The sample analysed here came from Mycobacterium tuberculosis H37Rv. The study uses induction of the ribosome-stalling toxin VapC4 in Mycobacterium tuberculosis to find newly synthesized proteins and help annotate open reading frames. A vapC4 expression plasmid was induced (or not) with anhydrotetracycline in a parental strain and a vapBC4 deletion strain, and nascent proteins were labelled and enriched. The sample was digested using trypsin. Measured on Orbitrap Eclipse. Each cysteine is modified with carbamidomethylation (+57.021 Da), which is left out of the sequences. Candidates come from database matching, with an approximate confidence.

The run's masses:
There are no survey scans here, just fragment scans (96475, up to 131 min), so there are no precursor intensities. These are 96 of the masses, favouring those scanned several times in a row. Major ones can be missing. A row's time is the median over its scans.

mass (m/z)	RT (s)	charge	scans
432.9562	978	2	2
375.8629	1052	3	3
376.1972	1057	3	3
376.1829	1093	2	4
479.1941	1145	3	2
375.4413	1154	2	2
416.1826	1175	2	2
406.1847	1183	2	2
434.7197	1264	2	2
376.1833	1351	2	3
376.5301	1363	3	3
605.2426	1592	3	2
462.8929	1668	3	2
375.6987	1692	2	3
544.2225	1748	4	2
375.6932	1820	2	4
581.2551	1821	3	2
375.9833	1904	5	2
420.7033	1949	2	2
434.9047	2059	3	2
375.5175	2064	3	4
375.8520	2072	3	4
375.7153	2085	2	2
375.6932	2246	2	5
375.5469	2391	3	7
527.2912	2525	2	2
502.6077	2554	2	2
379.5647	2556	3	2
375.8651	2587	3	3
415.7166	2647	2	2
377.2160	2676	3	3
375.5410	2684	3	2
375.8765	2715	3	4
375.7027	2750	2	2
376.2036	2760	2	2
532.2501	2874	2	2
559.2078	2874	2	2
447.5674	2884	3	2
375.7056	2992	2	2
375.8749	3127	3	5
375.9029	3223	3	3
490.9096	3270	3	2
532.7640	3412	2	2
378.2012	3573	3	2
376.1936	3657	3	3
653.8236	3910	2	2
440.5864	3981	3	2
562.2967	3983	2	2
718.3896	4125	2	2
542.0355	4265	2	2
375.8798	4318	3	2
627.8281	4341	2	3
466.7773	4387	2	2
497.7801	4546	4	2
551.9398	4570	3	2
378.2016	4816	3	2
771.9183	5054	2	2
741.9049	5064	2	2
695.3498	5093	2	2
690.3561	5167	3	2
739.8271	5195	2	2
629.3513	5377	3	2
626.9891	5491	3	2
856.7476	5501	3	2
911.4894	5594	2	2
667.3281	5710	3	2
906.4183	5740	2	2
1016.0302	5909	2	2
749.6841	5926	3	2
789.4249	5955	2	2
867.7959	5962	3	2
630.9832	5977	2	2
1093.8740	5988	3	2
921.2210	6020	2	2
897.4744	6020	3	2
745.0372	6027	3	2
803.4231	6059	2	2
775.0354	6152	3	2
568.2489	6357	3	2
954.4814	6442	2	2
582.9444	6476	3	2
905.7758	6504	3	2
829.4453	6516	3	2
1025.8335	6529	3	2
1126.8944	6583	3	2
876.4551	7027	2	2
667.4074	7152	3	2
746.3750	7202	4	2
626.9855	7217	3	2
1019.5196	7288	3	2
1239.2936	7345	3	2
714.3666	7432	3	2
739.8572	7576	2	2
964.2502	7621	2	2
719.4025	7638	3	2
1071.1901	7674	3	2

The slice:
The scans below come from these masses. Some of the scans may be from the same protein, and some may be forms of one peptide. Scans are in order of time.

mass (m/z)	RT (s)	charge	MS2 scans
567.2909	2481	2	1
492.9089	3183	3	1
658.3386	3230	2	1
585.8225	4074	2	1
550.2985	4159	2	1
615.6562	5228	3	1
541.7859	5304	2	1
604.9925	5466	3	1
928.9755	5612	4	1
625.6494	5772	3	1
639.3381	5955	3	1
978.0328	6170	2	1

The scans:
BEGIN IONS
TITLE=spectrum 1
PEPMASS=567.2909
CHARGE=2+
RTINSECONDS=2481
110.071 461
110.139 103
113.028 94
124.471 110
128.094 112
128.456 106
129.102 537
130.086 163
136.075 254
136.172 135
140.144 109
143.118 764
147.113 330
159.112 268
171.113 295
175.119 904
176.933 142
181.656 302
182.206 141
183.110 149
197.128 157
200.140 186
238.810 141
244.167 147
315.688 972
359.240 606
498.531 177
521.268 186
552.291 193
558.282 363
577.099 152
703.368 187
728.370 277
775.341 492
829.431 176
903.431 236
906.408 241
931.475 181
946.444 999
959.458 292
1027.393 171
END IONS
Interpretation: AVSMDRDALR
Confidence in the match: 0.90
Next best: none found
Protein: CRP-like cAMP-activated global transcriptional regulator (crp, P9WMH3)
Explained peaks: a2 = 143.118, b2 = 171.113, y1 = 175.119, y5++ = 315.688, y3 = 359.240, parent-H2O++ = 558.282, y6-NH3 = 728.370, b7 = 775.341, y8-NH3 = 946.444, b9 = 959.458

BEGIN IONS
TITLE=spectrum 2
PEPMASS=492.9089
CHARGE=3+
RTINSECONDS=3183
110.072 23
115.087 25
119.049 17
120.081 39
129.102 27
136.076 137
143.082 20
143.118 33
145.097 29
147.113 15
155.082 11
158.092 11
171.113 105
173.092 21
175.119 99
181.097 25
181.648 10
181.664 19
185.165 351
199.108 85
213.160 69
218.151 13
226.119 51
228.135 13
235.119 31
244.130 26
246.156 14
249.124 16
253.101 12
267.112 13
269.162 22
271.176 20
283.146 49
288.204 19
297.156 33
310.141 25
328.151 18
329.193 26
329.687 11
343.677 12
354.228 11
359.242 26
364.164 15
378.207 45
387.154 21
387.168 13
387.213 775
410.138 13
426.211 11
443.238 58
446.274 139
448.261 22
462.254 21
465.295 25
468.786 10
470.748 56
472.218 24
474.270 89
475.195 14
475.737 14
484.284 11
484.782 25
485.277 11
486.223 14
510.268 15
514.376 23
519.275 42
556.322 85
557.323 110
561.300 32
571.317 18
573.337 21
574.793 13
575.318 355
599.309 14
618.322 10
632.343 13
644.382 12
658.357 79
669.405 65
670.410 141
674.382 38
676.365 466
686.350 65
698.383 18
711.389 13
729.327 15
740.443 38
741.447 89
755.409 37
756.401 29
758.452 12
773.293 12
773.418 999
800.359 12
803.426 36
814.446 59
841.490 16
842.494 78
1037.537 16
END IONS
Interpretation: YFEPHELSAGQAK
Confidence in the match: 0.90
Next best: none found
Protein: Long-chain-fatty-acid--AMP ligase FadD23 (fadD23, P9WQ47)
Explained peaks: imm H = 110.072, imm F = 120.081, y1-H2O = 129.102, imm Y = 136.076, y1 = 147.113, y2 = 218.151, a2 = 283.146, y9++ = 470.748, y5 = 474.270, y10-H2O++ = 510.268, y10++ = 519.275, y6 = 561.300, y11-H2O++ = 574.793, y7 = 674.382, y8 = 803.426, y10 = 1037.537

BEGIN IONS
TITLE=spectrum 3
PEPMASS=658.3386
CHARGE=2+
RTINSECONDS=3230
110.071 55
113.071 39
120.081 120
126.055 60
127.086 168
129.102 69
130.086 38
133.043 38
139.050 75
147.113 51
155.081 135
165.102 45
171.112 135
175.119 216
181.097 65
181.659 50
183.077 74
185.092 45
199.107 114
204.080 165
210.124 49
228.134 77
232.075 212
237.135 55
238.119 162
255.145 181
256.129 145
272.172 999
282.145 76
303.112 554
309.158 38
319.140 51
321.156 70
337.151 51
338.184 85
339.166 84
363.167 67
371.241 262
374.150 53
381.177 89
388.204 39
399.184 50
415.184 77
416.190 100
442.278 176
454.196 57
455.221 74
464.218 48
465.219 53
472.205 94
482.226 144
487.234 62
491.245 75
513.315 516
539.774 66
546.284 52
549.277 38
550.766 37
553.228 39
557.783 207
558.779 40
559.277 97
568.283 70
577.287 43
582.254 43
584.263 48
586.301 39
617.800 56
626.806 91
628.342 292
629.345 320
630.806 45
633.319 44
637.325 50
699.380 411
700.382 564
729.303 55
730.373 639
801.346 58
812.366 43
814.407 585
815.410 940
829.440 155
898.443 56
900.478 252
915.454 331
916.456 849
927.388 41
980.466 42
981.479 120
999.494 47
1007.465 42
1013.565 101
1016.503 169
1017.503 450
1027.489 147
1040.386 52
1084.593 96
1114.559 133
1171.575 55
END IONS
Interpretation: CAAIAVPSNGVEK
Confidence in the match: 0.99
Next best: none found
Protein: Long-chain-fatty-acid--AMP ligase FadD23 (fadD23, P9WQ47)
Explained peaks: y1-H2O = 129.102, y1-NH3 = 130.086, a1 = 133.043, y1 = 147.113, a2 = 204.080, b2 = 232.075, b3 = 303.112, a4 = 388.204, b4 = 416.190, b5 = 487.234, y5 = 546.284, b6 = 586.301, y6 = 633.319, y7 = 730.373, y8 = 829.440, y9 = 900.478, y10 = 1013.565, y11 = 1084.593

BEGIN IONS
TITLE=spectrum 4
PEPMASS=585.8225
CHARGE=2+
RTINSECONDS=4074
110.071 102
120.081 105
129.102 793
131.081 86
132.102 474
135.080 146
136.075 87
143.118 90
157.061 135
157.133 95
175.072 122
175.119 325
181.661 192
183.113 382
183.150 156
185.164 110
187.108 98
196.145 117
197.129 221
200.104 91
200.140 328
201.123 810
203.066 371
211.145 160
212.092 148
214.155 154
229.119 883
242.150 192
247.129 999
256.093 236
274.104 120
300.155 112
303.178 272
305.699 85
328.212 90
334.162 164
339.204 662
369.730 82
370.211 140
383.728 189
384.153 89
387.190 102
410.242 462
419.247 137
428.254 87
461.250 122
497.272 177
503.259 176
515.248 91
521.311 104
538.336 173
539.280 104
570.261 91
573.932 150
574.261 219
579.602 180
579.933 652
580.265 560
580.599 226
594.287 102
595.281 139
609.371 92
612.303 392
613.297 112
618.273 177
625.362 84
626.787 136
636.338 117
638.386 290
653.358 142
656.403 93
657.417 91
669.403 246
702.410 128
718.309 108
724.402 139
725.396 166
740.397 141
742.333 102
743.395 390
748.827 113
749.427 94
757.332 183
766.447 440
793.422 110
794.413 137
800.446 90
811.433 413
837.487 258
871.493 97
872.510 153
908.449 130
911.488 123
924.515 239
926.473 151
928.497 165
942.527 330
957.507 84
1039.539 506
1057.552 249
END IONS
Interpretation: LDAKPLQASDL
Confidence in the match: 0.99
Next best: none found
Protein: Long-chain-fatty-acid--AMP ligase FadD23 (fadD23, P9WQ47)
Explained peaks: y1 = 132.102, a2 = 201.123, b2 = 229.119, y2 = 247.129, internal ASD-H2O = 256.093, internal ASD = 274.104, b3 = 300.155, y3 = 334.162, internal PLQ = 339.204, b7++ = 383.728, y4-H2O = 387.190, b4-H2O = 410.242, b8++ = 419.247, b4 = 428.254, internal PLQAS = 497.272, y5-H2O = 515.248, internal PLQASD = 612.303, b6 = 638.386, y7-H2O = 725.396, y7 = 743.395, b7-NH3 = 749.427, b7 = 766.447, b8 = 837.487, y8 = 871.493, b9 = 924.515, y9 = 942.527, b10 = 1039.539, y10 = 1057.552

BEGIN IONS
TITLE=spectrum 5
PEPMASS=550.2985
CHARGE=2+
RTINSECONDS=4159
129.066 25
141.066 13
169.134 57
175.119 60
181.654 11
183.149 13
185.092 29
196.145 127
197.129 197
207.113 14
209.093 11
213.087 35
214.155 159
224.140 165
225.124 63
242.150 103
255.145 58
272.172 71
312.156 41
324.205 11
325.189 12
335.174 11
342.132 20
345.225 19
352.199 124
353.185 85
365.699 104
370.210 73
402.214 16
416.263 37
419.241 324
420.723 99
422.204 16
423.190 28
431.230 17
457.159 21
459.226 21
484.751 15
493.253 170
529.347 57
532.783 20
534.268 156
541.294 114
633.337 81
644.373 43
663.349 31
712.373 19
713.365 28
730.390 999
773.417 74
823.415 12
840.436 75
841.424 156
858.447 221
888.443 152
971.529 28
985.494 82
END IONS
Interpretation: QLQPVDFPR
Confidence in the match: 0.99
Next best: none found
Protein: CRP-like cAMP-activated global transcriptional regulator (crp, P9WMH3)
Explained peaks: internal PV-CO = 169.134, y1 = 175.119, internal PV = 197.129, a2 = 214.155, b2-H2O = 224.140, b2-NH3 = 225.124, b2 = 242.150, y2-NH3 = 255.145, y2 = 272.172, internal PVD = 312.156, internal QPV = 325.189, b3-H2O = 352.199, b3-NH3 = 353.185, y6++ = 365.699, b3 = 370.210, y3-NH3 = 402.214, y3 = 419.241, y7-H2O++ = 420.723, internal PVDF = 459.226, y4 = 534.268, parent-H2O++ = 541.294, y5 = 633.337, b6-H2O = 663.349, y6-H2O = 712.373, y6-NH3 = 713.365, y6 = 730.390, y7-H2O = 840.436, y7-NH3 = 841.424, y7 = 858.447, y8 = 971.529
Another precursor seems to contribute: IPDEDLAGLR [z=2] - y3 = 345.225, y4 = 416.263, y5 = 529.347, y6 = 644.373, y7 = 773.417, y8 = 888.443, y9 = 985.494

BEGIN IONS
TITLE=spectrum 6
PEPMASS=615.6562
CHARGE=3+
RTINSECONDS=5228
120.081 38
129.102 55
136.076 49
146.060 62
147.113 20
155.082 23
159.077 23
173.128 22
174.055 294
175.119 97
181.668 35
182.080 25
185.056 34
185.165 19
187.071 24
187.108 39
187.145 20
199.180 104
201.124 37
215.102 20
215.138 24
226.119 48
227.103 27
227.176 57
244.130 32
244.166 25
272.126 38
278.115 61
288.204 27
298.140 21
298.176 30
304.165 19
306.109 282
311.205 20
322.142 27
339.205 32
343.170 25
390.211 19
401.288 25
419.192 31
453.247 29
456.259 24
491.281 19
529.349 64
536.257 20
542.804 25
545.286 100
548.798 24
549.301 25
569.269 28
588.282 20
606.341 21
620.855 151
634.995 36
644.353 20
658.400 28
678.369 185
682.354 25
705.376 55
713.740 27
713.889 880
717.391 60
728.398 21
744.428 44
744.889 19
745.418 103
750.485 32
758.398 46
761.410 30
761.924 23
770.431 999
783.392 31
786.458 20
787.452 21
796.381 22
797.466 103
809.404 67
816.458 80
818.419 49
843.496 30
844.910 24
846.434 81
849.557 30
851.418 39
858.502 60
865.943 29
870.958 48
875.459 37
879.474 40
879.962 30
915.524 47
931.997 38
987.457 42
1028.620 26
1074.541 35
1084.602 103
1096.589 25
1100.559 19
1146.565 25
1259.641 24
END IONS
Interpretation: SW[+31.9898]IADRPEISEQLLR
Confidence in the match: 0.90
Next best: none found
Protein: CRP-like cAMP-activated global transcriptional regulator (crp, P9WMH3)
Explained peaks: internal AD-CO = 159.077, internal IS-CO = 173.128, y1 = 175.119, internal AD = 187.071, internal LL-CO = 199.180, internal IS = 201.124, internal PE = 227.103, internal LL = 227.176, a2 = 278.115, y2 = 288.204, b2 = 306.109, y3 = 401.288, b3 = 419.192, internal IADR = 456.259, y4 = 529.349, y9++ = 542.804, y10++ = 620.855, y11++ = 678.369, y12-NH3++ = 705.376, y12++ = 713.889, y6-NH3 = 728.398, y6 = 745.418, y13-NH3++ = 761.924, y13++ = 770.431, y7 = 858.502, y14-NH3++ = 870.958, y14++ = 879.474, b8 = 987.457, y9 = 1084.602

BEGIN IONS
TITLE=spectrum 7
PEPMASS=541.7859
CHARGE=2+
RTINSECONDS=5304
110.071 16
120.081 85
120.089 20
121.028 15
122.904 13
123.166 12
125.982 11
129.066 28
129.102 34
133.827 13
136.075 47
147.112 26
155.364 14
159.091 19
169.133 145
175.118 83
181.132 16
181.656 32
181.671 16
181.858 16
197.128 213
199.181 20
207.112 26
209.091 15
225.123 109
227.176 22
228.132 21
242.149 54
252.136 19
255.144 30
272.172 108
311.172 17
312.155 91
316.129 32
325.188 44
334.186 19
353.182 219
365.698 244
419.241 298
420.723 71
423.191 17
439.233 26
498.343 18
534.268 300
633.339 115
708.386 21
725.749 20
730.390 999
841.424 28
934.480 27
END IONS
Compared with scan 5, this peptide measures about 17.03 Da lighter. Recurring here: scan 5's y1, y2, y3, y4, y5, y6 and y6++. Shifted by that mass: scan 5's b2 to 225.123, b3 to 353.182.
Interpretation: [-17.0265]-QLQPVDFPR
Confidence in the match: 0.99
Next best: none found
Protein: CRP-like cAMP-activated global transcriptional regulator (crp, P9WMH3)
Explained peaks: imm F = 120.081, y1 = 175.118, a2 = 197.128, b2-H2O = 207.112, b2 = 225.123, internal LQ = 242.149, y2-NH3 = 255.144, y2 = 272.172, internal PVD = 312.155, a3 = 325.188, b3 = 353.182, y6++ = 365.698, y3 = 419.241, y7-H2O++ = 420.723, y4 = 534.268, y5 = 633.339, y6 = 730.390, y7-NH3 = 841.424

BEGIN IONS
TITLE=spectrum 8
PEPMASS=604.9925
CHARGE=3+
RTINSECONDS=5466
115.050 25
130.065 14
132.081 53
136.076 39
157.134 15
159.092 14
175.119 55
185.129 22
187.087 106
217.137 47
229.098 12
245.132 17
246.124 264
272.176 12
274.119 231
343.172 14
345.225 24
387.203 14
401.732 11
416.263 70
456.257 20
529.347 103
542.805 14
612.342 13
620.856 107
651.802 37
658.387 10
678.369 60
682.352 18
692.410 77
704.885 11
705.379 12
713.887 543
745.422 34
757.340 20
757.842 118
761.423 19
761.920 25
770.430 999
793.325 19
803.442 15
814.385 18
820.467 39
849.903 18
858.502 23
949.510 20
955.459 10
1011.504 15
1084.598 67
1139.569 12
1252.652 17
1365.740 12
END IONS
Against scan 6, the neutral mass is about 31.99 Da lighter. Shared peaks include scan 6's y6, y7, y9, y9++, y10++, y11++, y12++ and y13++. Moved by the same mass: scan 6's b2 to 274.119, b3 to 387.203, b8 to 955.459.
Interpretation: SWIADRPEISEQLLR
Confidence in the match: 0.98
Next best: none found
Protein: CRP-like cAMP-activated global transcriptional regulator (crp, P9WMH3)
Explained peaks: internal IA-CO = 157.134, imm W = 159.092, y1 = 175.119, internal IA = 185.129, a2 = 246.124, b2 = 274.119, internal ADR = 343.172, b3 = 387.203, internal IADR = 456.257, y4 = 529.347, y9++ = 542.805, y10-NH3++ = 612.342, y10++ = 620.856, y5 = 658.387, y11++ = 678.369, y12-H2O++ = 704.885, y12-NH3++ = 705.379, y12++ = 713.887, y6 = 745.422, y13-H2O++ = 761.423, y13-NH3++ = 761.920, y13++ = 770.430, y7 = 858.502, b8 = 955.459, y9 = 1084.598

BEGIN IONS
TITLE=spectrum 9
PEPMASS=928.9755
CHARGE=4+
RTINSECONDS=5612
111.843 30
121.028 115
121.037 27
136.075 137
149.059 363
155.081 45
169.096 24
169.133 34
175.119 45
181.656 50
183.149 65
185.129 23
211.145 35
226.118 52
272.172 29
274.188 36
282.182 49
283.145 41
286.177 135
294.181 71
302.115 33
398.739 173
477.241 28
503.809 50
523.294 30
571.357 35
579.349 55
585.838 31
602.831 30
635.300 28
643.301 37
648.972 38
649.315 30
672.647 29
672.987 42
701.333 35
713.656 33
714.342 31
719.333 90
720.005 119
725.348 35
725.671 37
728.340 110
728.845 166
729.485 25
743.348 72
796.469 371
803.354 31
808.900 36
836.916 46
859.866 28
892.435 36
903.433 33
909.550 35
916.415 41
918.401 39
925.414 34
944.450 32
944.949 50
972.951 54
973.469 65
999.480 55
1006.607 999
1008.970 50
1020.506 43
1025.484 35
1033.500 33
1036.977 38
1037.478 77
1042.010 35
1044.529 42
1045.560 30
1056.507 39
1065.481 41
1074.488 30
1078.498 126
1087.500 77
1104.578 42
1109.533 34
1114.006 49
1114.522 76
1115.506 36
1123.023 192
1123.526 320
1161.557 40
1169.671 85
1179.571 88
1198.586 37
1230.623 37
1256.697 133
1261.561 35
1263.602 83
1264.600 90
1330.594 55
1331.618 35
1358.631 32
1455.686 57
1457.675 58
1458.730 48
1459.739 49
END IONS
Interpretation: YFEPHELSAGQAKPCATGAGTALVSYPLPQSPIVR
Confidence in the match: 0.99
Next best: none found
Protein: Long-chain-fatty-acid--AMP ligase FadD23 (fadD23, P9WQ47)
Explained peaks: imm Y = 136.075, y1 = 175.119, internal PL-CO = 183.149, internal AL = 185.129, internal PL = 211.145, internal PQ = 226.118, y2 = 274.188, a2 = 283.145, y5++ = 286.177, y7++ = 398.739, y9++ = 503.809, y5 = 571.357, b18+++ = 648.972, b19+++ = 672.647, b19+++ isotope = 672.987, b21+++ = 725.348, y7 = 796.469, y8 = 909.550, b7 = 916.415, b17++ = 944.450, b17++ isotope = 944.949, b18++ = 972.951, b19-H2O++ = 999.480, y9 = 1006.607, b20++ = 1036.977, b20++ isotope = 1037.478, b9 = 1074.488, b21-H2O++ = 1078.498, b21++ = 1087.500, b32+++ = 1109.533, b22-H2O++ = 1114.006, b22-NH3++ = 1114.522, b22++ = 1123.023, b22++ isotope = 1123.526, y10 = 1169.671, b23++ = 1179.571, y11 = 1256.697, b25-H2O++ = 1263.602, b12 = 1330.594, b13 = 1458.730, b13 isotope = 1459.739

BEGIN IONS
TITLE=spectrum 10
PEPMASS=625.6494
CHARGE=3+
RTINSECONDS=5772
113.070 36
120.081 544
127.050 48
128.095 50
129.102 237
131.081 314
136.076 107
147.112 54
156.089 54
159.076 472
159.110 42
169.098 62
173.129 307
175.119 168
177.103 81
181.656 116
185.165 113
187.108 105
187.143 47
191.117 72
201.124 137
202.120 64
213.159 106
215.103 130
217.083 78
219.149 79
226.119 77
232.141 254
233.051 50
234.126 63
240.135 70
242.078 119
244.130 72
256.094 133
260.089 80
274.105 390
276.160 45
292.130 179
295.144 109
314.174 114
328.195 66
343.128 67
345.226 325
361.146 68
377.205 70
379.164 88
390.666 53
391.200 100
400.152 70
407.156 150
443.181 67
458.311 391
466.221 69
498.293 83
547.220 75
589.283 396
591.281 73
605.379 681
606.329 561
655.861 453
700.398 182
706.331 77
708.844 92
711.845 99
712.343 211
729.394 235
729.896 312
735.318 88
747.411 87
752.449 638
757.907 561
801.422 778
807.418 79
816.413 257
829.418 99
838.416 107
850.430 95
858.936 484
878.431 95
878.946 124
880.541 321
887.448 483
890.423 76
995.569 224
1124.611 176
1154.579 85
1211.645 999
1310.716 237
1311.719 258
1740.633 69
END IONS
Interpretation: TGDSGFVSEDKFFIIGR
Confidence in the match: 0.99
Next best: none found
Protein: Long-chain-fatty-acid--AMP ligase FadD23 (fadD23, P9WQ47)
Explained peaks: imm F = 120.081, a2 = 131.081, b2 = 159.076, internal VS-H2O = 169.098, y1 = 175.119, internal VS = 187.108, internal SE = 217.083, y2 = 232.141, internal GDS-H2O = 242.078, internal DK = 244.130, b3-H2O = 256.094, internal GDS = 260.089, b3 = 274.105, internal SGF = 292.130, internal FF = 295.144, y3-NH3 = 328.195, b4-H2O = 343.128, y3 = 345.226, internal DKF = 391.200, internal DSGF = 407.156, y4 = 458.311, y8++ = 498.293, b6-H2O = 547.220, y5 = 605.379, y10++ = 606.329, y11++ = 655.861, y12++ = 729.394, y12++ isotope = 729.896, y6 = 752.449, y13++ = 757.907, y14++ = 801.422, y15-NH3++ = 850.430, y15++ = 858.936, y7 = 880.541, y16++ = 887.448, y8 = 995.569, y9 = 1124.611, y10 = 1211.645, y11 = 1310.716, y11 isotope = 1311.719

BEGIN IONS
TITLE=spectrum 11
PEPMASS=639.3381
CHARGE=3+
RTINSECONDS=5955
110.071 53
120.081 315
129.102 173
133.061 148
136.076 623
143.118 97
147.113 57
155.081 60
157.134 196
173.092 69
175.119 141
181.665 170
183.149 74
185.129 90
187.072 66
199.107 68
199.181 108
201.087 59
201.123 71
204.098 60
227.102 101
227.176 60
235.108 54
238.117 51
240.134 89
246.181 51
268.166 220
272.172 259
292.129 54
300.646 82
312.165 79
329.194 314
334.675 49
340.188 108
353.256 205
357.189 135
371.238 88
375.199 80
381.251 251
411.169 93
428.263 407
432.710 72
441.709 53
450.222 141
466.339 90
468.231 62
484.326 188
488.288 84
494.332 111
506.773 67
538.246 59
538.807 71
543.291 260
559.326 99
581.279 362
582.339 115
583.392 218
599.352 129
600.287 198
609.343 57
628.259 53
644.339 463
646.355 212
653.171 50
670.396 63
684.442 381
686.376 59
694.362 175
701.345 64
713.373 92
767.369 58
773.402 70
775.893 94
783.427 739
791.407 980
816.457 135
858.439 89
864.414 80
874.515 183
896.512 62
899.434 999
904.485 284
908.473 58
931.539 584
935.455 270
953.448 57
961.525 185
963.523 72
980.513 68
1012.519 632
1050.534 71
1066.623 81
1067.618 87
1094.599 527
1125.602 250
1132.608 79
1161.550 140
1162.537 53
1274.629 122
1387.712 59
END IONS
Interpretation: RTNNNLADLIFTDVPGR
Confidence in the match: 0.99
Next best: none found
Protein: CRP-like cAMP-activated global transcriptional regulator (crp, P9WMH3)
Explained peaks: imm F = 120.081, y1 = 175.119, b4-NH3++ = 235.108, b5-NH3++ = 292.129, b5++ = 300.646, y3-NH3 = 312.165, y3 = 329.194, b6++ = 357.189, y4 = 428.263, b8-NH3++ = 441.709, b8++ = 450.222, b4-H2O = 468.231, y5 = 543.291, b5 = 600.287, y6 = 644.339, b6 = 713.373, y7-H2O = 773.402, y7 = 791.407, b8 = 899.434, y8 = 904.485, b9 = 1012.519, b10 = 1125.602, y10 = 1132.608
Another precursor seems to contribute: AESIQHTWFGLSALAER [z=3] - b2 = 201.087, y3 = 375.199, y6 = 646.355, b7 = 767.369, y8 = 816.457, b8 = 953.448, y9 = 963.523, y12 = 1387.712

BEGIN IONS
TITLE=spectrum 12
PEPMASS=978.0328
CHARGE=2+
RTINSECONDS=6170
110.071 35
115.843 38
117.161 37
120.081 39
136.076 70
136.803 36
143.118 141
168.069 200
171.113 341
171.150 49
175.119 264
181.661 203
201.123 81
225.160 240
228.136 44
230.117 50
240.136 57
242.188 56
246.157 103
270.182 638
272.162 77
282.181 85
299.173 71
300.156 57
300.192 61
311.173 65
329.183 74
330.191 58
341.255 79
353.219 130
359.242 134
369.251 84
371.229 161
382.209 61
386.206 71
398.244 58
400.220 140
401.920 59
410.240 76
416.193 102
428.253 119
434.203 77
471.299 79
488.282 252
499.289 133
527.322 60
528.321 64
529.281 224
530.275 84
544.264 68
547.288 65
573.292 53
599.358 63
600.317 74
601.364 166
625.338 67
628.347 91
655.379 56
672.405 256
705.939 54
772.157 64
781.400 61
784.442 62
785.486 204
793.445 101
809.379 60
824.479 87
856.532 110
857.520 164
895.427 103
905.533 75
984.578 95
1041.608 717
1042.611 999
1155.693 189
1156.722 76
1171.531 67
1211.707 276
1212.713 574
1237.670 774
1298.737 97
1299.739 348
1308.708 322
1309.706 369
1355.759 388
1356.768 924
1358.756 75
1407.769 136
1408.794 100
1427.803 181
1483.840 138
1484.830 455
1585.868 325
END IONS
Interpretation: TFGGALVAPSAGTPVGPWLR as its M+1 isotope
Confidence in the match: 0.90
Next best: none found
Protein: Long-chain-fatty-acid--AMP ligase FadD23 (fadD23, P9WQ47)
Explained peaks: imm F = 120.081, y1 = 175.119, b5-H2O = 416.193, b5 = 434.203, b6-H2O = 529.281, b6 = 547.288, y7 = 824.479, y12 = 1237.670, y13 = 1308.708, y13 isotope = 1309.706, y14 = 1407.769

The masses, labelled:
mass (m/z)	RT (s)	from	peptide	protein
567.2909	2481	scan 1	AVSMDRDALR	crp
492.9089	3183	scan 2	YFEPHELSAGQAK	fadD23
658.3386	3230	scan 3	CAAIAVPSNGVEK	fadD23
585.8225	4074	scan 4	LDAKPLQASDL	fadD23
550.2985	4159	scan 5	QLQPVDFPR	crp
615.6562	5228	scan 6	SW[+31.9898]IADRPEISEQLLR	crp
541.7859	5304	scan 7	[-17.0265]-QLQPVDFPR	crp
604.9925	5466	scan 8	SWIADRPEISEQLLR	crp
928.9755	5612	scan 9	YFEPHELSAGQAKPCATGAGTALVSYPLPQSPIVR	fadD23
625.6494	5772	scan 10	TGDSGFVSEDKFFIIGR	fadD23
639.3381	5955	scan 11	RTNNNLADLIFTDVPGR	crp
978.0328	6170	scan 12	TFGGALVAPSAGTPVGPWLR as its M+1 isotope	fadD23

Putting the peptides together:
- Scans 1, 5, 6, 7, 8 and 11: 4 peptides of CRP-like cAMP-activated global transcriptional regulator (crp, P9WMH3). These scans cover residues 25-33, 101-125 and 133-149 of its 224 residues.
- Scans 2, 3, 4, 9, 10 and 12: 6 peptides of Long-chain-fatty-acid--AMP ligase FadD23 (fadD23, P9WQ47). These scans cover residues 351-385, 424-460, 489-501 and 574-584 of its 584 residues.